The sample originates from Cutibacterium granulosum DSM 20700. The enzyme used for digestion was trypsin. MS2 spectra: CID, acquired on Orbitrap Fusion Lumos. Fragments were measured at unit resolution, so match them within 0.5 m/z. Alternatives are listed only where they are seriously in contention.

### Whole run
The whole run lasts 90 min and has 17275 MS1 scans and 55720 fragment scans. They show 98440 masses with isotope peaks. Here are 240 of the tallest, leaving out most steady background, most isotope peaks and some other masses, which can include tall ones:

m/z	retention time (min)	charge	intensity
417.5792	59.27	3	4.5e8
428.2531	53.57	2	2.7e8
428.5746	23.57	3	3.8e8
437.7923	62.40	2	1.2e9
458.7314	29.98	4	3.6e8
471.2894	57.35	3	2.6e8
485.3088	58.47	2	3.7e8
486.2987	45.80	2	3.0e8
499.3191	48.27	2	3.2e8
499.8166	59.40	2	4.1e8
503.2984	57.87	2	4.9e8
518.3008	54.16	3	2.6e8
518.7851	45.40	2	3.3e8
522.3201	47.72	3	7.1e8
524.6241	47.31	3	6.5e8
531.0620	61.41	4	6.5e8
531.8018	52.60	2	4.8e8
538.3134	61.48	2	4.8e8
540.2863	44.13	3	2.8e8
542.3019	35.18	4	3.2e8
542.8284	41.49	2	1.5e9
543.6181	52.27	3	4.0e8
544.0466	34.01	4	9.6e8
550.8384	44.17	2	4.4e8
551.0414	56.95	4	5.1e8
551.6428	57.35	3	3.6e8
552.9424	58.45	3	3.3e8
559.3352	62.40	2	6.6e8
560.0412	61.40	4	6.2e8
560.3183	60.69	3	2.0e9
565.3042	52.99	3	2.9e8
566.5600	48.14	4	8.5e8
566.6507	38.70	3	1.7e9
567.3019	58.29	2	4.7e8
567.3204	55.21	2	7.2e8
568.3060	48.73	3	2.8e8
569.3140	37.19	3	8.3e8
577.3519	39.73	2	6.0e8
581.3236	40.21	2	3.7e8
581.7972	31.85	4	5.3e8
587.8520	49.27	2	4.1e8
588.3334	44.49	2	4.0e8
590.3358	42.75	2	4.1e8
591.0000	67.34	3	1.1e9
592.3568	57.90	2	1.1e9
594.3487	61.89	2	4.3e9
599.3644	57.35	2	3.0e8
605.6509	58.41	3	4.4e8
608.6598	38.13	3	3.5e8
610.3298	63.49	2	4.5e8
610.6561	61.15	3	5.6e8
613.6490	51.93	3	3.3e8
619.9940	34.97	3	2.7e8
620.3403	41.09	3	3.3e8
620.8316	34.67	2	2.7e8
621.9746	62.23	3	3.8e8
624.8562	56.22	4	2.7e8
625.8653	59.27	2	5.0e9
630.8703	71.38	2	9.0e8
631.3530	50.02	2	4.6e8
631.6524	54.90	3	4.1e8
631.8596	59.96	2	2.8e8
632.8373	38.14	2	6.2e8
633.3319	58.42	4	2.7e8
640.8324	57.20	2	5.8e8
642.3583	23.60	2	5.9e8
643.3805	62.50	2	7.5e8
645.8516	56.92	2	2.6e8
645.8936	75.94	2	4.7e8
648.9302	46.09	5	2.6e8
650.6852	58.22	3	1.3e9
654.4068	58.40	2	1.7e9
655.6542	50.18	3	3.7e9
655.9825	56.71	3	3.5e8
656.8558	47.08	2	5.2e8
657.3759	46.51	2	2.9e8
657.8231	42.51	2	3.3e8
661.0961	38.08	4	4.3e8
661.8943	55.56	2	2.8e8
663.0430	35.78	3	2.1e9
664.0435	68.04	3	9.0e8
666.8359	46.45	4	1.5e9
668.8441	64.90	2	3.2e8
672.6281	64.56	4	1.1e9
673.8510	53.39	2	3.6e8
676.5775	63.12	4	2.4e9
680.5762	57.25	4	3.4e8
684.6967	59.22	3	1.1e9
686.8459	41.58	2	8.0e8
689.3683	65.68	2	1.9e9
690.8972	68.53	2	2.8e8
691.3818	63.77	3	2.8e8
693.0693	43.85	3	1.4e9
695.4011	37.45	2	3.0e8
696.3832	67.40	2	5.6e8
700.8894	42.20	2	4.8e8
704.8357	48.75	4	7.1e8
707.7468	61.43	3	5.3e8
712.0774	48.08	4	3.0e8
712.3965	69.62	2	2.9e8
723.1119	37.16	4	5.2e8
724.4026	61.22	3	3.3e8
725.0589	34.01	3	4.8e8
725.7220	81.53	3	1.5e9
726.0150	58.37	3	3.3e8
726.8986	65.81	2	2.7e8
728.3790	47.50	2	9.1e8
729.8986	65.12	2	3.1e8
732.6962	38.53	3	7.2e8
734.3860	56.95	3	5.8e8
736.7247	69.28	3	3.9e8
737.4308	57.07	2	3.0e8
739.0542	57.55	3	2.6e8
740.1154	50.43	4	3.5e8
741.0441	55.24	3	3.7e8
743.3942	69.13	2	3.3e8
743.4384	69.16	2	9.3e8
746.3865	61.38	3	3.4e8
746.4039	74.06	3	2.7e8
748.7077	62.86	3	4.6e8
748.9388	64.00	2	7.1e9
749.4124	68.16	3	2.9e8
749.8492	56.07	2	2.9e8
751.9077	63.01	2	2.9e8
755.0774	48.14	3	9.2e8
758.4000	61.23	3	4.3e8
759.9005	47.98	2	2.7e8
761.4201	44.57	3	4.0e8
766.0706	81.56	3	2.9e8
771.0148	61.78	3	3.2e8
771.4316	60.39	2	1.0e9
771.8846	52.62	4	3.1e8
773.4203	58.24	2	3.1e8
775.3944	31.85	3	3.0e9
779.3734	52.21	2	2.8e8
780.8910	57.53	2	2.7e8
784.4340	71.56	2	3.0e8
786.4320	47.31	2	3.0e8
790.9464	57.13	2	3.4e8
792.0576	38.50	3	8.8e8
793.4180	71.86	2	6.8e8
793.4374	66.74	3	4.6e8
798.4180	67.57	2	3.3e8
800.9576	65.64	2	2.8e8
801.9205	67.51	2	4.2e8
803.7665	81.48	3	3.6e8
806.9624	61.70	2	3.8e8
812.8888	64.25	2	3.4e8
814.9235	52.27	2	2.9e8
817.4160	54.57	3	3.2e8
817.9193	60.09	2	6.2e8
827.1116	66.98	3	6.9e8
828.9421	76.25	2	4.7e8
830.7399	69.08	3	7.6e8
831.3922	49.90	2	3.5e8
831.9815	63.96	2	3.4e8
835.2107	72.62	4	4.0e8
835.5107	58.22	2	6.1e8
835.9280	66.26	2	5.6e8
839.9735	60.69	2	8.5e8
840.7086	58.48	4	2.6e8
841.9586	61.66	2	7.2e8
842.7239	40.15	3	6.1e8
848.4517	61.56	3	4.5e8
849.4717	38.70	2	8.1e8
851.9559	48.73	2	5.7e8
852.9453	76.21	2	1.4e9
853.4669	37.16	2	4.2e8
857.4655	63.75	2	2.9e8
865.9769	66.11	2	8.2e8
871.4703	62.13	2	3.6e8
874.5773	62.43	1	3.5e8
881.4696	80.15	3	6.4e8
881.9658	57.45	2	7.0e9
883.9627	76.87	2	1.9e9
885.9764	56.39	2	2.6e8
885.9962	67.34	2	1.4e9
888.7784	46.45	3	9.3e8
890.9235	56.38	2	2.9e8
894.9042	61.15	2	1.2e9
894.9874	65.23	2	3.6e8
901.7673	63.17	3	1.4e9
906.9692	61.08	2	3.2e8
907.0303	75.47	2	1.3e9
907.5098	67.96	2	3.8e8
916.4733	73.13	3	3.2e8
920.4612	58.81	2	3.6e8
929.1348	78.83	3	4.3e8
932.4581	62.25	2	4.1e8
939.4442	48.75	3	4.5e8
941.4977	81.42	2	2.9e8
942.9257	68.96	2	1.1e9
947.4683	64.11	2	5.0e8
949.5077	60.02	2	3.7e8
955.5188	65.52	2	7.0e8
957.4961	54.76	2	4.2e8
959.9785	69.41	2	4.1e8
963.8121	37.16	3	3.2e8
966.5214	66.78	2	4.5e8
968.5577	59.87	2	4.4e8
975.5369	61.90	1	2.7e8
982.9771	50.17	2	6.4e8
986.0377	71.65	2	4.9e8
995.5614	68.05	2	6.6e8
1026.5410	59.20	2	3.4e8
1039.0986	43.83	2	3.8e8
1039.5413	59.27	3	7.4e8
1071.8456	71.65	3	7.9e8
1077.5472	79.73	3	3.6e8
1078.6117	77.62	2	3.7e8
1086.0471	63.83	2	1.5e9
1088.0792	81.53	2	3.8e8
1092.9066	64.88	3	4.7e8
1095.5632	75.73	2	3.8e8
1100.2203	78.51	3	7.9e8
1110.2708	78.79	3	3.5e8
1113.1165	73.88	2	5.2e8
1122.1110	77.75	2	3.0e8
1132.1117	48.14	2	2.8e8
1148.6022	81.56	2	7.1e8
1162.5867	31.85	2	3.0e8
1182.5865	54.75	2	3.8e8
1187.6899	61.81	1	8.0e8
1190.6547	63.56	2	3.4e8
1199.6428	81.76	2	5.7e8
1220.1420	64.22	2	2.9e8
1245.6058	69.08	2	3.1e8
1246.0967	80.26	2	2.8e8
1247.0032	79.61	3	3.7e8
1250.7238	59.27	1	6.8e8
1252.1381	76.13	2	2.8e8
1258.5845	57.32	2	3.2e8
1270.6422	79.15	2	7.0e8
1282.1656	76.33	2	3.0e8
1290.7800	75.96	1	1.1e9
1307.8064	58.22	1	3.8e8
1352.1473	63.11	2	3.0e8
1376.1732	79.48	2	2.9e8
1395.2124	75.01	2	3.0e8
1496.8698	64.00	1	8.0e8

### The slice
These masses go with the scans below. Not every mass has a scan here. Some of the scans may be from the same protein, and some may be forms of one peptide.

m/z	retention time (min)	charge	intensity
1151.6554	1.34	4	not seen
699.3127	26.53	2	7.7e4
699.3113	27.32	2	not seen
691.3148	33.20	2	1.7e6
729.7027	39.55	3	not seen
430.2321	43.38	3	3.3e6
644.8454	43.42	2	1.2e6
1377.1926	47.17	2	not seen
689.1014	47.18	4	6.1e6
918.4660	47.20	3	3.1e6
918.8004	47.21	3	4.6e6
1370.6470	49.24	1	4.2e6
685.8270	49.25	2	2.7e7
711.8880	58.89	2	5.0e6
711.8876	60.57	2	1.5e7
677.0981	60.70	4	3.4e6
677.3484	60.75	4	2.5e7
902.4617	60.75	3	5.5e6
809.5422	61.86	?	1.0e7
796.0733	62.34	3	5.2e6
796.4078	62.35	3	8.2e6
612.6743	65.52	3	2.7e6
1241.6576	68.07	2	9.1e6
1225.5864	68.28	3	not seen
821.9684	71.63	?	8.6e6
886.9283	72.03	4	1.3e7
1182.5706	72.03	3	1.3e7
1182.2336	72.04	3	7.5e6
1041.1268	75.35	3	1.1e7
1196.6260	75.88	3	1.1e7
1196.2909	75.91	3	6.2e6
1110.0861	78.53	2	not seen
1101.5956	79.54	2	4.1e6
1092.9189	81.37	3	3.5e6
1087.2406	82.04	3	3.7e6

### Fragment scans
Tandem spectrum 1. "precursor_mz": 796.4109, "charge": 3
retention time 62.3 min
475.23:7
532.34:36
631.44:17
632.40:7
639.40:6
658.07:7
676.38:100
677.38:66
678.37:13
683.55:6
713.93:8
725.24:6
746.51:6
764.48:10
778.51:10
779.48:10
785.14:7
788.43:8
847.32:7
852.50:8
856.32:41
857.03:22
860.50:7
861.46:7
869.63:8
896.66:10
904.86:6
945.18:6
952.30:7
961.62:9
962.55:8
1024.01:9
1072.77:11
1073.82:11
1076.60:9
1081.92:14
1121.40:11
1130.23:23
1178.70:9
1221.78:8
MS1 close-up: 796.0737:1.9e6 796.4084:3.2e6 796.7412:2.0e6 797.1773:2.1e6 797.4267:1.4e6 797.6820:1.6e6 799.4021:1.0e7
Proposed peptides:
* KNELFLDVLHTDGIDPYPGSR picked at isotope +1 - moderate, 70%
* KN(deam)ELFLDVLHTDGIDPYPGSR - very weak, 10%
* something unlisted - very weak, 20%
From: Haloacid dehalogenase-like hydrolase (H641_01873, U1GIN9), if the peptide is right
Explained peaks for the leading candidate: y6 = 676.38, b15^2 = 856.32, b7 = 860.50, b16^2 = 904.86, y9 = 961.62, b9 or y19^2 = 1072.77, y10 = 1076.60

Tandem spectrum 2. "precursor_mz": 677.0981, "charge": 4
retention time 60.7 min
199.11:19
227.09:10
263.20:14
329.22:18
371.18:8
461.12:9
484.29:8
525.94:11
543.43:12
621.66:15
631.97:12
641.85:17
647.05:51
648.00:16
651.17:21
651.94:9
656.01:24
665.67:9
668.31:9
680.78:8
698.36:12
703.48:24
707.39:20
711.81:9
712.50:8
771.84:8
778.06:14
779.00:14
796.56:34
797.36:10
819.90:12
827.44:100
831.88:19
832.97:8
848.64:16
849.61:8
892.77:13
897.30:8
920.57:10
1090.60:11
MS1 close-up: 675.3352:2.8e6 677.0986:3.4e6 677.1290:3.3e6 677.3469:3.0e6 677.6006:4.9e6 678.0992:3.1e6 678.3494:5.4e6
Proposed peptides:
* LIGSFLHGSMAN(deam)ALPMALGAQASHPGR - strong, 85%
* something unlisted - very weak, 15%
From: Pyruvate dehydrogenase (L860_02975, A0A9X5R426)
Explained peaks: a2 = 199.11, b2 = 227.09, y3 = 329.22, b4 = 371.18, b13-18^2 = 641.85, y13^2 = 647.05, b13^2 = 651.17, b14-18^2 = 698.36, y14^2 = 703.48, b14^2 = 707.39, y16^2 = 796.56, y25^3 = 827.44, y17^2 = 831.88, y18^2 = 897.30

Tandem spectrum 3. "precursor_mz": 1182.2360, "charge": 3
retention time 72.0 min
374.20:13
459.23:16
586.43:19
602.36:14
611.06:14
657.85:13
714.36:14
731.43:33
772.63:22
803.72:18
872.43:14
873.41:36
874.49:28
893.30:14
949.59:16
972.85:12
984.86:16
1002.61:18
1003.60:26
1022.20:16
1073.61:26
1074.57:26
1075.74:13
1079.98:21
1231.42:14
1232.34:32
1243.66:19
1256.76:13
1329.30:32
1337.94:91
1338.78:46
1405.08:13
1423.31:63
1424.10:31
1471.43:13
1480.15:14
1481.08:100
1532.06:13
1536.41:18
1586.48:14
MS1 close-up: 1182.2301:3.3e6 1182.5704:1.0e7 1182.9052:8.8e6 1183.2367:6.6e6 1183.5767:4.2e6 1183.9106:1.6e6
Proposed peptides:
* LEMLVNGLPDFGTDVHDVN(deam)YAGIAEAAGFHSQR - moderate, 70%
* LEMLVN(deam)GLPDFGTDVHDVNYAGIAEAAGFHSQR - very weak, 5%
* something unlisted - very weak, 25%
From: Pyruvate dehydrogenase (L860_02975, A0A9X5R426), if the peptide is right
Explained peaks for the leading candidate: b3 = 374.20, b5 = 586.43, y13^2 = 657.85, y6 = 731.43, y8 = 873.41, b9-18 = 949.59, y18^2 = 972.85, y9 = 1002.61, y19^2 = 1022.20, y10 = 1073.61, y20^2 = 1079.98, y23^2 = 1232.34, y12 = 1243.66, y25-18^2 = 1329.30, y25^2 = 1337.94, y27^2 = 1423.31, y28-18^2 = 1471.43, y28^2 = 1480.15, y30^2 = 1586.48

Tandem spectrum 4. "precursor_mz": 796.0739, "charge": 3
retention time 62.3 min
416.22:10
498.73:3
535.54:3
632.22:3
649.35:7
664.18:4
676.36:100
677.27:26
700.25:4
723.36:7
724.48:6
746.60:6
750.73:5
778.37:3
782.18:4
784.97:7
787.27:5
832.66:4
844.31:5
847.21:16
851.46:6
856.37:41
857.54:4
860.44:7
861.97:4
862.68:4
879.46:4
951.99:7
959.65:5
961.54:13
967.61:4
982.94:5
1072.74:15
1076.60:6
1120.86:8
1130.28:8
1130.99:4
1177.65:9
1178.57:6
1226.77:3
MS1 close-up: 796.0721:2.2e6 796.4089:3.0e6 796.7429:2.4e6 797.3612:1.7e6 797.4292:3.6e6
Proposed peptides:
* KNELFLDVLHTDGIDPYPGSR - strong, 90%
From: Haloacid dehalogenase-like hydrolase (H641_01873, U1GIN9)
Explained peaks: y4 = 416.22, b5 = 632.22, y6 = 676.36, y6 isotope = 677.27, b15-18^2 = 847.21, b15^2 = 856.37, b7 = 860.44, b8 = 959.65, y9 = 961.54, b9 or y19^2 = 1072.74, y10 = 1076.60, y20-18^2 = 1120.86, y11 = 1177.65, y11 isotope = 1178.57

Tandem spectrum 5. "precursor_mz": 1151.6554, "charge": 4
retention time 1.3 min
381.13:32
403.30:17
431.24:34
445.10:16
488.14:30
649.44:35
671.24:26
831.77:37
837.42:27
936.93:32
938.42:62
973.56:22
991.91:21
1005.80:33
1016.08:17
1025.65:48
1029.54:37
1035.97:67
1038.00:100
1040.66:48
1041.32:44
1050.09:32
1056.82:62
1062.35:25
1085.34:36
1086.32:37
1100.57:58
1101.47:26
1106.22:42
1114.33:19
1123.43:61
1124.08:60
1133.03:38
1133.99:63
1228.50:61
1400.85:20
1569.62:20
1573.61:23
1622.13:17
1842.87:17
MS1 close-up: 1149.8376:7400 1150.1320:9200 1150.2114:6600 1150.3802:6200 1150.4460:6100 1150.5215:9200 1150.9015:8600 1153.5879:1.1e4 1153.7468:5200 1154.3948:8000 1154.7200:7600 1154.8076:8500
Proposed peptides: unidentified

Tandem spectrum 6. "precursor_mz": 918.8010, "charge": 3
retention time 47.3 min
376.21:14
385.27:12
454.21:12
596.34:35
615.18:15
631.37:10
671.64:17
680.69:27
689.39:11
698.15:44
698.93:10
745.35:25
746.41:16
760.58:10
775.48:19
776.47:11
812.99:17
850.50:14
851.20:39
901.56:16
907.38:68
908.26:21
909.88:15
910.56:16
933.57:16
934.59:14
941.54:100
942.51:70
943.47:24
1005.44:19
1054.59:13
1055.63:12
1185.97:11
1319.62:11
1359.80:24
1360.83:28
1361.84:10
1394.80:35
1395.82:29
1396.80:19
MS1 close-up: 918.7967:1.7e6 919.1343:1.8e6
Proposed peptides:
* RLDGPHVSAPDTLPQDLPVGGPGC(cam)AAR picked at isotope +1 - strong, 90%
From: Peptidase M22 (L860_01580, A0A9X5LV08)
Explained peaks: b3 = 385.27, b13^3 = 454.21, y6 = 631.37, b13-18^2 = 671.64, b13^2 = 680.69, y14^2 = 698.15, y8 = 745.35, b7 = 775.48, b7 isotope = 776.47, b16^2 = 850.50, b17^2 = 907.38, b9 = 933.57, y10 = 941.54, y10 isotope = 942.51, b19^2 = 1005.44, y11 = 1054.59, b13 = 1359.80, y14 = 1394.80, y14 isotope = 1395.82

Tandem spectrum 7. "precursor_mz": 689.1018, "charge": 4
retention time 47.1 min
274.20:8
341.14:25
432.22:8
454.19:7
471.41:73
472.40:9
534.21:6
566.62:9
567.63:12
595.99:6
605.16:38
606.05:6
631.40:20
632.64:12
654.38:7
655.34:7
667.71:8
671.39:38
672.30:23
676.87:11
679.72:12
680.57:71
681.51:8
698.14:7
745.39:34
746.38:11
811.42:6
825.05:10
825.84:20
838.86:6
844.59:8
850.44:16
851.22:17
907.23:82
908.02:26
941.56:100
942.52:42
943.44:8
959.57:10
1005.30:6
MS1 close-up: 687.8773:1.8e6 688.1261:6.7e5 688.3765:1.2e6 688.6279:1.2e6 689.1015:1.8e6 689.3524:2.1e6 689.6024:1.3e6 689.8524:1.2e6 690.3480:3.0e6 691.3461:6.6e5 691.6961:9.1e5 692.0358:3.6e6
Proposed peptides:
* RLDGPHVSAPDTLPQDLPVGGPGC(cam)AAR - strong, 90%
From: Peptidase M22 (L860_01580, A0A9X5LV08)
Explained peaks: b8^2 = 432.22, b13^3 = 454.19, y10^2 = 471.41, y5 = 534.21, b16^3 = 567.63, b17^3 = 605.16, y6 = 631.40, b13-18^2 or y7-17 = 671.39, b13^2 = 680.57, y14^2 = 698.14, y8 = 745.39, y8 isotope = 746.38, y9 or b8-18 = 844.59, b16^2 = 850.44, b17^2 = 907.23, y10 = 941.56, y10 isotope = 942.52, b19^2 = 1005.30

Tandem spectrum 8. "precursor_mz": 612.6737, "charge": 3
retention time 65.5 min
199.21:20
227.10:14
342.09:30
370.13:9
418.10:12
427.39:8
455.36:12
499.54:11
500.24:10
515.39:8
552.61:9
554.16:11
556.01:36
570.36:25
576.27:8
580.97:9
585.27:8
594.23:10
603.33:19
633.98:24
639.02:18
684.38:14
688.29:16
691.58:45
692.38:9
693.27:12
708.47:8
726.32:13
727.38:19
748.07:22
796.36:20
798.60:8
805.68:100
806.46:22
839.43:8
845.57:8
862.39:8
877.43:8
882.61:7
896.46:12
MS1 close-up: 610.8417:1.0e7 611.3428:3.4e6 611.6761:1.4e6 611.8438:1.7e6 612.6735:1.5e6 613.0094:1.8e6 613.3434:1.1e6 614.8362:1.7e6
Proposed peptides:
* LLDLDGVLTPTAAIHMR - very strong, 99%
From: Haloacid dehalogenase-like hydrolase (H641_01873, U1GIN9)
Explained peaks: a2 = 199.21, b2 = 227.10, b3 = 342.09, b4 or y13-18^3 = 455.36, y10^2 = 556.01, y12^2 = 633.98, b14-18^2 = 688.29, y13^2 = 691.58, b7-18 = 708.47, b7 = 726.32, y14^2 = 748.07, y15-18^2 = 796.36, y15^2 = 805.68, b8 = 839.43, y16^2 = 862.39, y8 = 896.46

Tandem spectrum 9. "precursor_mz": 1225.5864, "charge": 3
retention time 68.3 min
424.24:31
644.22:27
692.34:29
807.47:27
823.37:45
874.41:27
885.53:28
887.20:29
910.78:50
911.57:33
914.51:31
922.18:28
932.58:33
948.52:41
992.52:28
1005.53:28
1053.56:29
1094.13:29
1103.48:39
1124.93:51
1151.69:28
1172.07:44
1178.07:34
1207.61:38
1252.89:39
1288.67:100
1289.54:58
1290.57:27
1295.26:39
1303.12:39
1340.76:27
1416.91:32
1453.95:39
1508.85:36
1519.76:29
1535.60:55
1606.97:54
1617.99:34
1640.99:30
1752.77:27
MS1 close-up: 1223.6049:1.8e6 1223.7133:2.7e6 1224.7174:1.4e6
Proposed peptides:
* ADVQSASQSAARTAAMAHSSGQAVTAGTEAGSAELAGTR - weak, 55%
* something unlisted - weak, 45%
From: TadE-like domain-containing protein (H641_03295, U1GKJ7), if the peptide is right
Explained peaks: b9 = 874.41, y28^3 = 887.20, y10 = 932.58, y32^2 = 1508.85, b17 = 1617.99

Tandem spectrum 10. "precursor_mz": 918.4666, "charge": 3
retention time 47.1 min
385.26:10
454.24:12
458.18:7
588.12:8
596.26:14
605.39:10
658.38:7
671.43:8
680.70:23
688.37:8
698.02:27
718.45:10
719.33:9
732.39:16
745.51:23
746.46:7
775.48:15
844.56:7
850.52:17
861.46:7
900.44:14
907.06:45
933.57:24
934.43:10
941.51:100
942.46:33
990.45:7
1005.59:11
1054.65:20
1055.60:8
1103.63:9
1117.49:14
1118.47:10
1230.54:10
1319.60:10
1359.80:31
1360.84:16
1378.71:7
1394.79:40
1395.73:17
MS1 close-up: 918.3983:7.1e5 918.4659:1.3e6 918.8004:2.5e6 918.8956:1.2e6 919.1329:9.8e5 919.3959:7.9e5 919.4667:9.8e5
Same neutral mass as scan 7, in a different charge state and at about the same time. The peaks in common include that scan's b13^2, b13^3, b16^2, b17^2, b17^3, y8, y10 and y14^2.
Proposed peptides:
* RLDGPHVSAPDTLPQDLPVGGPGC(cam)AAR - strong, 90%
From: Peptidase M22 (L860_01580, A0A9X5LV08)
Explained peaks: b3 = 385.26, b13^3 = 454.24, b17^3 = 605.39, b6-18 = 658.38, b13-18^2 or y7-17 = 671.43, b13^2 = 680.70, y7 = 688.37, y14^2 = 698.02, y8 = 745.51, y8 isotope = 746.46, b7 = 775.48, b16^2 = 850.52, b17^2 = 907.06, b9 = 933.57, b9 isotope = 934.43, y10 = 941.51, y10 isotope = 942.46, y20^2 = 990.45, y11 = 1054.65, y11 isotope = 1055.60, b13 = 1359.80, b13 isotope = 1360.84, y14 = 1394.79, y14 isotope = 1395.73

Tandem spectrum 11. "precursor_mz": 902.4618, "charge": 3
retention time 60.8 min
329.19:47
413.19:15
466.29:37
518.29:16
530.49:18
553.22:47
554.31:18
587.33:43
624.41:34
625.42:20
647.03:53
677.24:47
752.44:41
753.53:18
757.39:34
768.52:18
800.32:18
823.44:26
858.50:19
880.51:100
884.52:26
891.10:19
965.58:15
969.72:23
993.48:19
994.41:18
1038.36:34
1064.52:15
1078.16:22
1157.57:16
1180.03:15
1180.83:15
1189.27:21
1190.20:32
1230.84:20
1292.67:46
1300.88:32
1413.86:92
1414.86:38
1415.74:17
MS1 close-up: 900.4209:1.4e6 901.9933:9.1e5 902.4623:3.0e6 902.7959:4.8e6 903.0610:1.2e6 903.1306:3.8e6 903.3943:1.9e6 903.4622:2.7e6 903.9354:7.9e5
Proposed peptides:
* LIGSFLHGSMAN(deam)ALPMALGAQASHPGR - strong, 85%
* something unlisted - very weak, 15%
From: Pyruvate dehydrogenase (L860_02975, A0A9X5R426)
Explained peaks: y3 = 329.19, b8^2 = 413.19, y4 = 466.29, b5 = 518.29, y5 = 553.22, y5 isotope = 554.31, y6 = 624.41, y13^2 = 647.03, y7 = 752.44, y7 isotope = 753.53, b7 = 768.52, y8 = 823.44, y9 = 880.51, a9 = 884.52, y20^2 = 969.72, y10 = 993.48, y21^2 = 1038.36, y11 = 1064.52, b24-18^2 = 1180.03, b24^2 = 1189.27, y13 = 1292.67, b14 = 1413.86, b14 isotope = 1414.86

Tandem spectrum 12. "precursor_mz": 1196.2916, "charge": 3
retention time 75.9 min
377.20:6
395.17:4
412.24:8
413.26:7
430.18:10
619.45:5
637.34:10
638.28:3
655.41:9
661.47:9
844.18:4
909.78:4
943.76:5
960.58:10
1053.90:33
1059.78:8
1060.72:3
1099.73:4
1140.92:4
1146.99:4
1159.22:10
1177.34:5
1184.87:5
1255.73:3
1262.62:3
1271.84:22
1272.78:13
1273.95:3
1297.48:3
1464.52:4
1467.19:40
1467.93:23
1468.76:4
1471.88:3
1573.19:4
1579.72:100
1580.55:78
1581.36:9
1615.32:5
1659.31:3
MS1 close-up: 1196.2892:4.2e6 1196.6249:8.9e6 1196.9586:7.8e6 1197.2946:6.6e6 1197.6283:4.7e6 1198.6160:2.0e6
Proposed peptides:
* GLTSAPGAPEQLDAGALAAHWTSLPDVGLEPLYLR - strong, 90%
From: Peptidase M22 (L860_01580, A0A9X5LV08)
Explained peaks: b5-18 = 412.24, b5 = 430.18, b8-18 = 637.34, b8-18 isotope = 638.28, b8 = 655.41, y5 = 661.47, y8 = 960.58, y9 = 1059.78, y9 isotope = 1060.72, y34^3 = 1177.34, b26-18^2 = 1255.73, y11 = 1271.84, y11 isotope = 1272.78, y27^2 = 1467.19, y13 = 1471.88, y30^2 = 1579.72, y31^2 = 1615.32

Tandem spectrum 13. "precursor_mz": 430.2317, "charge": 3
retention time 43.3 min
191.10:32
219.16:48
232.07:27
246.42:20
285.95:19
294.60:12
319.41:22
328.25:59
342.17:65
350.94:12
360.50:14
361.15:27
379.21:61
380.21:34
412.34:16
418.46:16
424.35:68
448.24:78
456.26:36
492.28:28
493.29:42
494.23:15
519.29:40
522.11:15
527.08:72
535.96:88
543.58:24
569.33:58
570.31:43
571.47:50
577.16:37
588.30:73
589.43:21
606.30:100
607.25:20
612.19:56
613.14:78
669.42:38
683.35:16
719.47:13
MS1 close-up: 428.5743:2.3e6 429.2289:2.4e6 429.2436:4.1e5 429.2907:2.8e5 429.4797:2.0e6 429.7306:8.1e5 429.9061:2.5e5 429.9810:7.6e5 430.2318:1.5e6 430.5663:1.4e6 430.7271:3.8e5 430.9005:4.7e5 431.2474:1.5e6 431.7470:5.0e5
Proposed peptides:
* FAIHTLSASWR - very strong, 99%
From: DUF58 domain-containing protein (H641_06488, U1GH60)
Explained peaks: a2 = 191.10, b2 = 219.16, b5^2 = 285.95, b6^2 = 342.17, y6^2 = 360.50, y2 = 361.15, b8-18^2 = 412.34, precursor-18^3 = 424.35, y3 = 448.24, y4 = 519.29, y9^2 = 535.96, y10^2 = 571.47, y5 = 606.30, y5 isotope = 607.25, b6 = 683.35, y6 = 719.47

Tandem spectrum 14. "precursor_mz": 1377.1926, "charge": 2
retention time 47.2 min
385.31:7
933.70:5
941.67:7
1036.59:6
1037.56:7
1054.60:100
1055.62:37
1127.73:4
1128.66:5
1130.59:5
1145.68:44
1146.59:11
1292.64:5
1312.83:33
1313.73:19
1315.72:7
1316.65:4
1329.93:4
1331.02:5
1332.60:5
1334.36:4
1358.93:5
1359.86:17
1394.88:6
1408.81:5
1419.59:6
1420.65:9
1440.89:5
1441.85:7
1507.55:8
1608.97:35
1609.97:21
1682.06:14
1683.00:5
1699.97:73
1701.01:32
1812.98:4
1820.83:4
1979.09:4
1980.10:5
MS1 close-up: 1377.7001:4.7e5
Same neutral mass as scan 10, in a different charge state and at about the same time. Shared peaks include that scan's b3, b9, b13, y10, y11 and y14.
Proposed peptides:
* RLDGPHVSAPDTLPQDLPVGGPGC(cam)AAR - strong, 90%
From: Peptidase M22 (L860_01580, A0A9X5LV08)
Explained peaks: b3 = 385.31, b9 = 933.70, y10 = 941.67, y11-18 = 1036.59, y11-17 = 1037.56, y11 = 1054.60, y11 isotope = 1055.62, b11-18 = 1127.73, b11-17 = 1128.66, b11 = 1145.68, b11 isotope = 1146.59, b13 = 1359.86, y14 = 1394.88, y16 = 1608.97, y16 isotope = 1609.97, b16-18 = 1682.06, b16 = 1699.97, b16 isotope = 1701.01, b17 = 1812.98, y20 = 1979.09, y20 isotope = 1980.10

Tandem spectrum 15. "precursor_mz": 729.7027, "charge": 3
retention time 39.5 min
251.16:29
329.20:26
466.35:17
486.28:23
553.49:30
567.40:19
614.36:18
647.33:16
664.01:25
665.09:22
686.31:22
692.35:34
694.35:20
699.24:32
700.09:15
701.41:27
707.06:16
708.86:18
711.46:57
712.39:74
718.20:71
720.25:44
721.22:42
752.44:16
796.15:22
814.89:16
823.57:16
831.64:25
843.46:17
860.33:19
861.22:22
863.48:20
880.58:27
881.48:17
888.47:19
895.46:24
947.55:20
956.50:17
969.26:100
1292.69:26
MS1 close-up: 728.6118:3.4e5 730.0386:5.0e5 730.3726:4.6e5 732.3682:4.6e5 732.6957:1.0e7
Compared with scan 2, the neutral mass is about 518.28 Da lighter. Shared peaks include that scan's y3, y13^2, y16^2 and y17^2.
Proposed peptides:
* LHGSMANALPMALGAQASHPGR - very strong, 99%
From: Pyruvate dehydrogenase (L860_02975, A0A9X5R426)
Explained peaks: b2 = 251.16, y3 = 329.20, y4 = 466.35, b11-18^2 or y5 = 553.49, y13^2 = 647.33, y21^3 = 692.35, b7-17 = 694.35, b7 = 711.46, b15^2 = 718.20, y7 = 752.44, y16^2 = 796.15, y8 = 823.57, y17^2 = 831.64, y9-17 = 863.48, y9 = 880.58, y9 isotope = 881.48, b9 = 895.46, y20^2 = 969.26, y13 = 1292.69

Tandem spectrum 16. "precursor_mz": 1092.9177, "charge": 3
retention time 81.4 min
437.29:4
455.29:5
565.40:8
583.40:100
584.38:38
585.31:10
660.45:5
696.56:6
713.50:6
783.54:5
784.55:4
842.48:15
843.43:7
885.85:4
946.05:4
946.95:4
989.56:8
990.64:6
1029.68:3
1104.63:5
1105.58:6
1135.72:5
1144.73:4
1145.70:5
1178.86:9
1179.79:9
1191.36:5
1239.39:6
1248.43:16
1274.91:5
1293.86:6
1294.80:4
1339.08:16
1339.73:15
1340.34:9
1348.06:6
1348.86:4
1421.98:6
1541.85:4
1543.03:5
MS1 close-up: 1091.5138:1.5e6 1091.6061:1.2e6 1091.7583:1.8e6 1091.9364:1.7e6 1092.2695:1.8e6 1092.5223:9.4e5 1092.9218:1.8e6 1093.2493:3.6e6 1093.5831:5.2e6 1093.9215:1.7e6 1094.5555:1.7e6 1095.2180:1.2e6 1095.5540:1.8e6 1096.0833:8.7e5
Proposed peptides:
* QALTDALEFDGPALVEVLTDPNALSLPPEIK - strong, 90%
From: Pyruvate dehydrogenase (L860_02975, A0A9X5R426)
Explained peaks: y5-18 = 565.40, y5 = 583.40, y5 isotope = 584.38, y6 = 696.56, b7 = 713.50, y7 = 783.54, b8 = 842.48, b8 isotope = 843.43, b17^2 = 885.85, b9 = 989.56, b9 isotope = 990.64, b10 = 1104.63, y22-18^2 = 1135.72, y11 = 1178.86, b23^2 = 1191.36, y12 = 1293.86, y12 isotope = 1294.80, b26-18^2 or y25^2 = 1339.08, b26^2 = 1348.06, b15 = 1541.85

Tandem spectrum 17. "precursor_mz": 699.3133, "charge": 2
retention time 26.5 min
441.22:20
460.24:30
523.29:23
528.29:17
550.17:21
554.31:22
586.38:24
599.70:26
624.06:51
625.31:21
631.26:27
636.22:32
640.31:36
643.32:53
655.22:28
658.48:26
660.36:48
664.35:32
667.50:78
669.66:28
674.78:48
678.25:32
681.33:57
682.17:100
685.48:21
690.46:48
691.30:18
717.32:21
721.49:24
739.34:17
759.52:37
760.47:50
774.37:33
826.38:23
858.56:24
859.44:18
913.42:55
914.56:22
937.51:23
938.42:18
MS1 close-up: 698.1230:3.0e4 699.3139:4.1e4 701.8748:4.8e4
Proposed peptides:
* GAGEAVSMATSNM(ox)R - strong, 90%
From: Pyruvate dehydrogenase (L860_02975, A0A9X5R426)
Explained peaks: y4 = 523.29, b7-18 = 554.31, y5 = 624.06, precursor-18^2 = 690.46, b9 = 774.37, y7 = 826.38, y8 = 913.42, y8 isotope = 914.56

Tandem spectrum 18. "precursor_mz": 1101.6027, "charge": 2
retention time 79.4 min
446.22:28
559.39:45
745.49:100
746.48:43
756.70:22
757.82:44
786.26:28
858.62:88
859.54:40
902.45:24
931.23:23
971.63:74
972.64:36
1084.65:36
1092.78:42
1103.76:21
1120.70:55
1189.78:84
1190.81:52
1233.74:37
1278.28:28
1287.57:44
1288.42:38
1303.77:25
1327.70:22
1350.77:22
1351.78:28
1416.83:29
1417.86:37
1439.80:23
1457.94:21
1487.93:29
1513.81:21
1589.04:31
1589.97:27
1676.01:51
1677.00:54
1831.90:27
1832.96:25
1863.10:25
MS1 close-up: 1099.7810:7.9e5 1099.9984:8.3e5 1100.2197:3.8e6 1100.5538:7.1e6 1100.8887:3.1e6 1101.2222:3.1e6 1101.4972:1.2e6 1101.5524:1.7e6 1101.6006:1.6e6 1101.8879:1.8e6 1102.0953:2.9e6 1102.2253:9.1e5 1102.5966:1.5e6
Proposed peptides:
* QVISVSGDGGLSMLLGELVTAR - strong, 90%
From: Pyruvate dehydrogenase (L860_02975, A0A9X5R426)
Explained peaks: y4 = 446.22, y5 = 559.39, y7 = 745.49, y7 isotope = 746.48, b8 or y16-18^2 = 786.26, y8 = 858.62, y8 isotope = 859.54, y9 = 971.63, y9 isotope = 972.64, precursor-18^2 = 1092.78, y11 = 1189.78, y11 isotope = 1190.81, b14-17 = 1327.70, y14 = 1416.83, b15-18 = 1439.80, b15 = 1457.94, y15-18 = 1513.81, y16 = 1589.04, y16 isotope = 1589.97, y17 = 1676.01, y17 isotope = 1677.00

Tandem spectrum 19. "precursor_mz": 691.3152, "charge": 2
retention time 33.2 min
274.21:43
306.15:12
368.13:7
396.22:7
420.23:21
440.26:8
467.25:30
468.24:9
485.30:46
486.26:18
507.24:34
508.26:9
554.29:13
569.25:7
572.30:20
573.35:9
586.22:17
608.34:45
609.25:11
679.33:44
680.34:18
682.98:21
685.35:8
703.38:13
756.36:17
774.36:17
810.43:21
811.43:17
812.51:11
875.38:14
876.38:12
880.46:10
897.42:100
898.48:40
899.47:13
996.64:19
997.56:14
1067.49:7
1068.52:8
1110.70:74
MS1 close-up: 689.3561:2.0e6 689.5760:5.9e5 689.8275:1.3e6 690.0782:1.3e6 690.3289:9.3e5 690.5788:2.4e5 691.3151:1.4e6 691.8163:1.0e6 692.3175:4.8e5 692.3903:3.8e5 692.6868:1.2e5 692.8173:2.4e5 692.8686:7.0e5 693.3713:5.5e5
Compared with scan 17, the neutral mass is about 16.00 Da lighter. Shared peaks include that scan's b9. Shifted by that mass: scan 17's y4 to 507.24, y5 to 608.34, y7 to 810.43, y8 to 897.42.
Proposed peptides:
* GAGEAVSMATSNMR - very strong, 99%
From: Pyruvate dehydrogenase (L860_02975, A0A9X5R426)
Explained peaks: y2 = 306.15, b5-18 = 368.13, y3 = 420.23, y8-18^2 = 440.26, b6-18 = 467.25, b6-18 isotope = 468.24, b6 = 485.30, b6 isotope = 486.26, y4 = 507.24, y4 isotope = 508.26, b7-18 = 554.29, b7 = 572.30, b7 isotope = 573.35, y5 = 608.34, y5 isotope = 609.25, y6 = 679.33, y6 isotope = 680.34, b8-18 = 685.35, b8 = 703.38, b9-18 = 756.36, b9 = 774.36, y7 = 810.43, b10 = 875.38, y8-17 = 880.46, y8 = 897.42, y8 isotope = 898.48, y10 = 1067.49

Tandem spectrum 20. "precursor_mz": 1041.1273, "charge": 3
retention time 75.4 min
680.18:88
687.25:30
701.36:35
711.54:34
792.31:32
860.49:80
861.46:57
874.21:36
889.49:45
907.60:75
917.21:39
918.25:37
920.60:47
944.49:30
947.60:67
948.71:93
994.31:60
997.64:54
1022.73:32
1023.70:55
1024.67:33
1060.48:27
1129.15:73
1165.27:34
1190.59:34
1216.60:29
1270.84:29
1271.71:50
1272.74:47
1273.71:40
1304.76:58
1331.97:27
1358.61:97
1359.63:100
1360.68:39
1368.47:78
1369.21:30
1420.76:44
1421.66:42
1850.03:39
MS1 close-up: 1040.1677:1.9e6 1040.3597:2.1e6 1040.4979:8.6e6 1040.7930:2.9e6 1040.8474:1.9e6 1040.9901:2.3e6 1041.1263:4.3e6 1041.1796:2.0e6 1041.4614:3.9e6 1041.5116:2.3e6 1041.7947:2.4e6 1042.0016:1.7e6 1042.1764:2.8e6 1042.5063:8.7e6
Proposed peptides:
* AWQQMFNEVFSSHGLPADWSDADYYR picked at isotope +1 - weak, 50%
* AWQQMFN(deam)EVFSSHGLPADWSDADYYR - very weak, 30%
* something unlisted - very weak, 20%
From: Haloacid dehalogenase-like hydrolase (H641_01873, U1GIN9), if the peptide is right
Explained peaks for the leading candidate: y5 = 687.25, b6 = 792.31, y7 = 889.49, y16^2 = 920.60, y17^2 = 994.31, b18^2 = 1023.70, y20^2 = 1165.27, y9 = 1190.59, y11 = 1358.61, y11 isotope = 1359.63, y23^2 or b11 = 1368.47

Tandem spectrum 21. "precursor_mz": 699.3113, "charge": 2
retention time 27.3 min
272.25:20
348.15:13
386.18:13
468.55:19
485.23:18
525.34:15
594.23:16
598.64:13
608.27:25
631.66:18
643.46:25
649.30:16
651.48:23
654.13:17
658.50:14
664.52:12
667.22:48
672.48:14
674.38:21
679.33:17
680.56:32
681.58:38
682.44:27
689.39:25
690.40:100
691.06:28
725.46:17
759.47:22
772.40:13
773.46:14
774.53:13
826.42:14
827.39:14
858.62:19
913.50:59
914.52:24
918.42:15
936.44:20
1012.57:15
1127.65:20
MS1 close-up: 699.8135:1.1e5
Relative to scan 19, this peptide measures about 15.99 Da heavier. Recurring here: that scan's b6, y5 and y6. Shifted by that mass: that scan's y7 to 826.42, y8 to 913.50.
Proposed peptides:
* GAGEAVSM(ox)ATSNMR - strong, 90%
From: Pyruvate dehydrogenase (L860_02975, A0A9X5R426)
Explained peaks: b5 = 386.18, b6 = 485.23, y5 = 608.27, y6 = 679.33, precursor-18^2 = 690.40, b9-18 = 772.40, y7 = 826.42, y8 = 913.50, y8 isotope = 914.52, y9 = 1012.57

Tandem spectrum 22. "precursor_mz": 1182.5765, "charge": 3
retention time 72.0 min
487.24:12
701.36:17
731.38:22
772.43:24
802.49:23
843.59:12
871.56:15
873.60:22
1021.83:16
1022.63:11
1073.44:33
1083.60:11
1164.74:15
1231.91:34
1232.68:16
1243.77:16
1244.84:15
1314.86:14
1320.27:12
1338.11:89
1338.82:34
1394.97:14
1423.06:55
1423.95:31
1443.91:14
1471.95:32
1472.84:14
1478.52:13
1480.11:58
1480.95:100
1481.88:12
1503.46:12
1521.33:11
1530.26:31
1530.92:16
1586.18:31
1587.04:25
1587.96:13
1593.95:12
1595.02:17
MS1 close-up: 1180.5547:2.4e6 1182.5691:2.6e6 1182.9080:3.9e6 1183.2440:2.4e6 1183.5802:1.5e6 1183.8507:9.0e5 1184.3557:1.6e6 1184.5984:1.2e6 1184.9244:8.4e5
Proposed peptides:
* LEMLVN(deam)GLPDFGTDVHDVNYAGIAEAAGFHSQR picked at isotope +1 - moderate, 80%
* LEMLVNGLPDFGTDVHDVN(deam)YAGIAEAAGFHSQR picked at isotope +1 - very weak, 5%
From: Pyruvate dehydrogenase (L860_02975, A0A9X5R426)
Explained peaks for the leading candidate: b4 = 487.24, b6 = 701.36, y6 = 731.38, y7 = 802.49, a8 = 843.59, b8 = 871.56, y8 = 873.60, y19^2 = 1021.83, y10 = 1073.44, b10 = 1083.60, y23^2 = 1231.91, y12 = 1243.77, y12 isotope = 1244.84, y13 = 1314.86, y25^2 = 1338.11, y27^2 = 1423.06, y28^2 = 1480.11, y30^2 = 1586.18

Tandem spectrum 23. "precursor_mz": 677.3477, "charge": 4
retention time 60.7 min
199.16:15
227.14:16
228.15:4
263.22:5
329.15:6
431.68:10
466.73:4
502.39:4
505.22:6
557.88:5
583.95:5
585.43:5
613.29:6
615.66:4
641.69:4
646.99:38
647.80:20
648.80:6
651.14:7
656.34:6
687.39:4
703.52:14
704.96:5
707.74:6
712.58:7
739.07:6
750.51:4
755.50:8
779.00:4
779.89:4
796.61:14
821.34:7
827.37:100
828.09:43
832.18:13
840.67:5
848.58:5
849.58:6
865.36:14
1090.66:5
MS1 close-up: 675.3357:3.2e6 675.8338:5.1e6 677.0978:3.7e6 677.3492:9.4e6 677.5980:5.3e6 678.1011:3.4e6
Proposed peptides:
* LIGSFLHGSMAN(deam)ALPMALGAQASHPGR picked at isotope +1 - strong, 90%
From: Pyruvate dehydrogenase (L860_02975, A0A9X5R426)
Explained peaks: a2 = 199.16, b2 = 227.14, y3 = 329.15, y13^3 = 431.68, b11^2 = 557.88, b6-18 = 613.29, y13^2 = 646.99, b13^2 = 651.14, y14^2 = 703.52, y15^2 = 739.07, b7-18 = 750.51, y16^2 = 796.61, y25^3 = 827.37, y17^2 = 832.18

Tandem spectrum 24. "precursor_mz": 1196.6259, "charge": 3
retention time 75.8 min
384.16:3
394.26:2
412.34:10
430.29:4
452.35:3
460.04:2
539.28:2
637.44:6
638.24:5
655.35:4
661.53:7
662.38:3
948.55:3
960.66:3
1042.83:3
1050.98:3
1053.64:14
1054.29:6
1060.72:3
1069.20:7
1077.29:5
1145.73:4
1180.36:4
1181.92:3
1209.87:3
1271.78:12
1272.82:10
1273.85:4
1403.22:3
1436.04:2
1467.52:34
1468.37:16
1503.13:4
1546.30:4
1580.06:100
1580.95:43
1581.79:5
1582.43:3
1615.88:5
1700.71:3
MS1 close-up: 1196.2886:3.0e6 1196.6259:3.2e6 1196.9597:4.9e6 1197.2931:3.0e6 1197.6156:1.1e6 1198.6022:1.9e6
Proposed peptides:
* GLTSAPGAPEQ(deam)LDAGALAAHWTSLPDVGLEPLYLR - weak, 40%
* GLTSAPGAPEQLDAGALAAHWTSLPDVGLEPLYLR picked at isotope +1 - very weak, 10%
* something unlisted - weak, 50%
From: Peptidase M22 (L860_01580, A0A9X5LV08), if the peptide is right
Explained peaks for the leading candidate: b5-18 = 412.34, b5 = 430.29, y7^2 = 452.35, b8-18 = 637.44, b8 = 655.35, y5 = 661.53, y5 isotope = 662.38, y16^2 = 948.55, y8 = 960.66, y30^3 = 1053.64, y11 = 1271.78, y11 isotope = 1272.82, y27^2 = 1467.52, y28^2 = 1503.13, y30^2 = 1580.06

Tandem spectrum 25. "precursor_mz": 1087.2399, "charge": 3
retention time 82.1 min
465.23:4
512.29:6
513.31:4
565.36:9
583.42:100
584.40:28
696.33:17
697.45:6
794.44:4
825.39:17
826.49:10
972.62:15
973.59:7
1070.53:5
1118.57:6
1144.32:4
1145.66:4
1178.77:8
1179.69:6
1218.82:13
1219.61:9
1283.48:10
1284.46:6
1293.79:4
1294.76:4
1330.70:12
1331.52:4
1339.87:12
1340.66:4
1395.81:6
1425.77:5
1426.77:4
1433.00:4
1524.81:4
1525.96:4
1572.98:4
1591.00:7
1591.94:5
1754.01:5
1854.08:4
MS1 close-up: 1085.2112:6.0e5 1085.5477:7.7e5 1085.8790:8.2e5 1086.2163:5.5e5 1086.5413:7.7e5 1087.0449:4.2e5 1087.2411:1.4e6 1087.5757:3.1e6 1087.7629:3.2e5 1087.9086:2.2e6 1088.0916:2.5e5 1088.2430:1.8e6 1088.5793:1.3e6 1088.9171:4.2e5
Relative to scan 16, this peptide measures about 17.03 Da lighter. Shared peaks include scan 16's y5, y11 and y12. Moved by the same mass: that scan's b8 to 825.39, b9 to 972.62, b15 to 1524.81.
Proposed peptides:
* (pyro)-QALTDALEFDGPALVEVLTDPNALSLPPEIK - strong, 90%
From: Pyruvate dehydrogenase (L860_02975, A0A9X5R426)
Explained peaks: b5 = 512.29, b6-18 or y5-18 = 565.36, y5 = 583.42, y5 isotope = 584.40, b7 or y6 = 696.33, b8 = 825.39, b8 isotope = 826.49, b9 = 972.62, b9 isotope = 973.59, b10-17 = 1070.53, y11 = 1178.77, y11 isotope = 1179.69, y12 = 1293.79, b13-18 = 1294.76, b14 = 1425.77, b14 isotope = 1426.77, b15 = 1524.81, b15 isotope = 1525.96

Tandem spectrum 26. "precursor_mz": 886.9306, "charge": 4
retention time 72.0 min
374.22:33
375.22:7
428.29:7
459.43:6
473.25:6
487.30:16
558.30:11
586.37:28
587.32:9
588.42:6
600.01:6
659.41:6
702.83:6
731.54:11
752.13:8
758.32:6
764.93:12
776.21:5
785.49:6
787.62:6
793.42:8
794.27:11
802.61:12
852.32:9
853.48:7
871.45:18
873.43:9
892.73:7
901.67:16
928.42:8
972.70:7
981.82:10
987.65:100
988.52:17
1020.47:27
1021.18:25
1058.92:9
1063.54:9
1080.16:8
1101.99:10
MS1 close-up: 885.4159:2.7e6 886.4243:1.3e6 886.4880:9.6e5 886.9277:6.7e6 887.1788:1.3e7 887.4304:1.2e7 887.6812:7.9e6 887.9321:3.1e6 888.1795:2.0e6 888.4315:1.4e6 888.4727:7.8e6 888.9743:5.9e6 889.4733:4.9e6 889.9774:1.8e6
Proposed peptides:
* LEMLVN(deam)GLPDFGTDVHDVNYAGIAEAAGFHSQR - moderate, 80%
* LEMLVNGLPDFGTDVHDVNYAGIAEAAGFHSQR picked at isotope +1 - very weak, 5%
* something unlisted - very weak, 15%
From: Pyruvate dehydrogenase (L860_02975, A0A9X5R426)
Explained peaks for the leading candidate: b3 = 374.22, b3 isotope = 375.22, b4 = 487.30, b5 = 586.37, b5 isotope = 587.32, y6 = 731.54, b7 = 758.32, y7-17 = 785.49, b8 = 871.45, y8 = 873.43, b17^2 = 928.42, y29^3 = 1020.47

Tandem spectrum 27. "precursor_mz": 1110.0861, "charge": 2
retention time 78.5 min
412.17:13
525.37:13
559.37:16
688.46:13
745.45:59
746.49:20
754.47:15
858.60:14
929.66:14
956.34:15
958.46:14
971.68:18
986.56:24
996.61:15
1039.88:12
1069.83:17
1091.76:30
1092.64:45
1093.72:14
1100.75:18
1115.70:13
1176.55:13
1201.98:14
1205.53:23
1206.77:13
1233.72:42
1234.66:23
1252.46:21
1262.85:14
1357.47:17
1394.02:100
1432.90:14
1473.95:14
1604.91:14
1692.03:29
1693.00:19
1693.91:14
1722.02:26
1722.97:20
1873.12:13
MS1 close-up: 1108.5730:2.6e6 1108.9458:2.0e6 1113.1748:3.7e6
Proposed peptides:
* Q(deam)VISVSGDGGLSM(ox)LLGELVTAR - weak, 45%
* QVISVSGDGGLSM(ox)LLGELVTAR picked at isotope +1 - very weak, 35%
* something unlisted - very weak, 20%
From: Pyruvate dehydrogenase (L860_02975, A0A9X5R426), if the peptide is right
Explained peaks for the leading candidate: b4-17 = 412.17, y5 = 559.37, y6 = 688.46, y7 = 745.45, y7 isotope = 746.49, y8 = 858.60, y9 = 971.68, a11 = 986.56, y14 = 1432.90, y16 = 1604.91, y17 = 1692.03, y17 isotope = 1693.00, b19 = 1873.12

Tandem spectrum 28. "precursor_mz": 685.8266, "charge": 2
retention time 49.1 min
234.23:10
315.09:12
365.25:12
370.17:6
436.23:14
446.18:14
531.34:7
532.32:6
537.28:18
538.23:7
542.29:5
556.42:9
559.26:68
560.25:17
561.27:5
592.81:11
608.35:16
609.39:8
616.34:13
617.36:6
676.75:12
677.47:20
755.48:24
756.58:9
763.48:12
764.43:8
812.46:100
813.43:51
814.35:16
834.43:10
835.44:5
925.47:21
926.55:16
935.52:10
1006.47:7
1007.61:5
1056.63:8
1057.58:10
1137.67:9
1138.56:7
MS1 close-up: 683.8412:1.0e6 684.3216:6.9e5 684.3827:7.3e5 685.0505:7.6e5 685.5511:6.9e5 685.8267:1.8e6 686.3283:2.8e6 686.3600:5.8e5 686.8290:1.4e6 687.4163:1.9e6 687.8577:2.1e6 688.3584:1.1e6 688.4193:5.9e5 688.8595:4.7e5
Proposed peptides:
* GEQMIGFATAMSK - very strong, 99%
From: Pyruvate dehydrogenase (L860_02975, A0A9X5R426)
Explained peaks: y2 = 234.23, b3 = 315.09, y3 = 365.25, y4 = 436.23, b4 = 446.18, a5 = 531.34, y5 = 537.28, y5 isotope = 538.23, b5-17 = 542.29, b5 = 559.26, b5 isotope = 560.25, y11^2 = 592.81, y6 = 608.35, y6 isotope = 609.39, b6 = 616.34, b6 isotope = 617.36, precursor-18^2 = 676.75, y7 = 755.48, y7 isotope = 756.58, b7 = 763.48, y8 = 812.46, y8 isotope = 813.43, b8 = 834.43, b8 isotope = 835.44, y9 = 925.47, b9 = 935.52, b10 = 1006.47, y10 = 1056.63, b11 = 1137.67, b11 isotope = 1138.56

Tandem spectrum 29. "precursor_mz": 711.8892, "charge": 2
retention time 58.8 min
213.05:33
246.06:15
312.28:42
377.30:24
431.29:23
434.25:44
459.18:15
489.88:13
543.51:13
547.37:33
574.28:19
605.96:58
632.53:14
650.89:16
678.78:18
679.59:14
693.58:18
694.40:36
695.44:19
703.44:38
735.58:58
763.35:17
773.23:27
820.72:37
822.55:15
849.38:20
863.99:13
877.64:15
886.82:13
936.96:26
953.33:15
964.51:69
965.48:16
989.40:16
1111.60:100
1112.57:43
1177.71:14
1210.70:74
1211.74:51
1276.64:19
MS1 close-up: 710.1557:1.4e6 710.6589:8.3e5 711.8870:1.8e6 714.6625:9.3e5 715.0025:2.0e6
Proposed peptides:
* VIVFN(deam)NSTLGMVK - very strong, 98%
From: Pyruvate dehydrogenase (L860_02975, A0A9X5R426)
Explained peaks: b2 = 213.05, b3 = 312.28, y3 = 377.30, a4 = 431.29, y4 = 434.25, b4 = 459.18, y5 = 547.37, b5 = 574.28, y11^2 = 605.96, y7 = 735.58, y8 = 849.38, y9 = 964.51, y9 isotope = 965.48, y10 = 1111.60, y10 isotope = 1112.57, b11 = 1177.71, y11 = 1210.70, y11 isotope = 1211.74, b12 = 1276.64

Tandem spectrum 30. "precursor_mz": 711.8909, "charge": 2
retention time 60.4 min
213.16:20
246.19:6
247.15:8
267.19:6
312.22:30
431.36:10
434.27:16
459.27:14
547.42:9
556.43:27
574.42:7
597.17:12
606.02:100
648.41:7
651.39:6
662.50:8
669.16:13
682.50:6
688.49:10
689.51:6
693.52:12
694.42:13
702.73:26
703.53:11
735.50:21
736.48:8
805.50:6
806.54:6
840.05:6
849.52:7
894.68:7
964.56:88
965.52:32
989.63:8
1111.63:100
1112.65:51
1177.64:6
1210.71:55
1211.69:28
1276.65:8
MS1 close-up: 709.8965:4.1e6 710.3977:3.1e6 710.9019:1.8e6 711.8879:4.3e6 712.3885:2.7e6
Same precursor as scan 29, but 2 min later. The peaks in common include that scan's y4, y5, y7, y8, y9, y10, y11 and y11^2.
Proposed peptides:
* VIVFN(deam)NSTLGMVK - strong, 95%
From: Pyruvate dehydrogenase (L860_02975, A0A9X5R426)
Explained peaks: b2 = 213.16, y2 = 246.19, b3 = 312.22, a4 = 431.36, y4 = 434.27, b4 = 459.27, y5 = 547.42, b5-18 = 556.43, b5 = 574.42, y11-18^2 = 597.17, y11^2 = 606.02, y6 = 648.41, y12^2 = 662.50, b6 = 688.49, b6 isotope = 689.51, precursor-18^2 = 702.73, y7 = 735.50, y7 isotope = 736.48, y8 = 849.52, y9 = 964.56, y9 isotope = 965.52, b9 = 989.63, y10 = 1111.63, y10 isotope = 1112.65, b11 = 1177.64, y11 = 1210.71, y11 isotope = 1211.69, b12 = 1276.65

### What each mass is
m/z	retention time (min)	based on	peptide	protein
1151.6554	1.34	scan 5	not assigned	-
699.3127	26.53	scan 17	GAGEAVSMATSNM(ox)R	Pyruvate dehydrogenase (A0A9X5R426)
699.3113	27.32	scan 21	GAGEAVSM(ox)ATSNMR	Pyruvate dehydrogenase (A0A9X5R426)
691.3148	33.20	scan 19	GAGEAVSMATSNMR	Pyruvate dehydrogenase (A0A9X5R426)
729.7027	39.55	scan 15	LHGSMANALPMALGAQASHPGR	Pyruvate dehydrogenase (A0A9X5R426)
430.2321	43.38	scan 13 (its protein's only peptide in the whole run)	FAIHTLSASWR	DUF58 domain-containing protein (U1GH60) (rests on one peptide)
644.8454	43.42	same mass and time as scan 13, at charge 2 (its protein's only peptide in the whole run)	FAIHTLSASWR	DUF58 domain-containing protein (U1GH60) (rests on one peptide)
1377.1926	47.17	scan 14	RLDGPHVSAPDTLPQDLPVGGPGC(cam)AAR	Peptidase M22 (A0A9X5LV08)
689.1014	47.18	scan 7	RLDGPHVSAPDTLPQDLPVGGPGC(cam)AAR	Peptidase M22 (A0A9X5LV08)
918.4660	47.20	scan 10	RLDGPHVSAPDTLPQDLPVGGPGC(cam)AAR	Peptidase M22 (A0A9X5LV08)
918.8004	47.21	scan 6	RLDGPHVSAPDTLPQDLPVGGPGC(cam)AAR picked at isotope +1	Peptidase M22 (A0A9X5LV08)
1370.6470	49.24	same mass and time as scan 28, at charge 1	GEQMIGFATAMSK	Pyruvate dehydrogenase (A0A9X5R426)
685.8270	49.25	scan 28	GEQMIGFATAMSK	Pyruvate dehydrogenase (A0A9X5R426)
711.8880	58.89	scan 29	VIVFN(deam)NSTLGMVK	Pyruvate dehydrogenase (A0A9X5R426)
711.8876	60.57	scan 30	VIVFN(deam)NSTLGMVK	Pyruvate dehydrogenase (A0A9X5R426)
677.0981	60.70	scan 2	LIGSFLHGSMAN(deam)ALPMALGAQASHPGR	Pyruvate dehydrogenase (A0A9X5R426)
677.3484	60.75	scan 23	LIGSFLHGSMAN(deam)ALPMALGAQASHPGR picked at isotope +1	Pyruvate dehydrogenase (A0A9X5R426)
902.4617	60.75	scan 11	LIGSFLHGSMAN(deam)ALPMALGAQASHPGR	Pyruvate dehydrogenase (A0A9X5R426)
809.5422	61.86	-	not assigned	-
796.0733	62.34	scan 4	KNELFLDVLHTDGIDPYPGSR	Haloacid dehalogenase-like hydrolase (U1GIN9)
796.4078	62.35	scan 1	KNELFLDVLHTDGIDPYPGSR picked at isotope +1 (uncertain)	Haloacid dehalogenase-like hydrolase (U1GIN9), if the peptide is right
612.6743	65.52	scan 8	LLDLDGVLTPTAAIHMR	Haloacid dehalogenase-like hydrolase (U1GIN9)
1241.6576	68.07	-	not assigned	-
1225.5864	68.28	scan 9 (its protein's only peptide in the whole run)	ADVQSASQSAARTAAMAHSSGQAVTAGTEAGSAELAGTR (uncertain)	TadE-like domain-containing protein (U1GKJ7), if the peptide is right (rests on one peptide)
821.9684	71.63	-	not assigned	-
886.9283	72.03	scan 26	LEMLVN(deam)GLPDFGTDVHDVNYAGIAEAAGFHSQR (uncertain)	Pyruvate dehydrogenase (A0A9X5R426)
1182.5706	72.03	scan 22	LEMLVN(deam)GLPDFGTDVHDVNYAGIAEAAGFHSQR picked at isotope +1 (uncertain)	Pyruvate dehydrogenase (A0A9X5R426)
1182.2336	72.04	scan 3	LEMLVNGLPDFGTDVHDVN(deam)YAGIAEAAGFHSQR (uncertain)	Pyruvate dehydrogenase (A0A9X5R426), if the peptide is right
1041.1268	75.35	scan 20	AWQQMFNEVFSSHGLPADWSDADYYR picked at isotope +1 (uncertain)	Haloacid dehalogenase-like hydrolase (U1GIN9), if the peptide is right
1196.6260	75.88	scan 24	GLTSAPGAPEQ(deam)LDAGALAAHWTSLPDVGLEPLYLR (only a guess)	Peptidase M22 (A0A9X5LV08), if the peptide is right
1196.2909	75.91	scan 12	GLTSAPGAPEQLDAGALAAHWTSLPDVGLEPLYLR	Peptidase M22 (A0A9X5LV08)
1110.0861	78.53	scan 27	Q(deam)VISVSGDGGLSM(ox)LLGELVTAR (only a guess)	Pyruvate dehydrogenase (A0A9X5R426), if the peptide is right
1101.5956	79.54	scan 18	QVISVSGDGGLSMLLGELVTAR	Pyruvate dehydrogenase (A0A9X5R426)
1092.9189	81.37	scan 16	QALTDALEFDGPALVEVLTDPNALSLPPEIK	Pyruvate dehydrogenase (A0A9X5R426)
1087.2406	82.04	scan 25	(pyro)-QALTDALEFDGPALVEVLTDPNALSLPPEIK	Pyruvate dehydrogenase (A0A9X5R426)

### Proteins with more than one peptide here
- Scans 2, 11, 15, 16, 17, 18, 19, 21, 22, 23, 25, 26, 28, 29 and 30: 8 peptides of Pyruvate dehydrogenase (L860_02975, A0A9X5R426). These scans cover residues 413-461, 469-514, 523-566 and 572-585 of its 590 residues. Scans 3 and 27 may belong here too.
- Scans 4 and 8: 2 peptides of Haloacid dehalogenase-like hydrolase (H641_01873, U1GIN9). These scans cover residues 10-26 and 95-115 of its 237 residues. Scans 1 and 20 may belong here too.
- Scans 6, 7, 10, 12 and 14: 2 peptides of Peptidase M22 (L860_01580, A0A9X5LV08). These scans cover residues 139-200 of its 226 residues. Scan 24 may belong here too.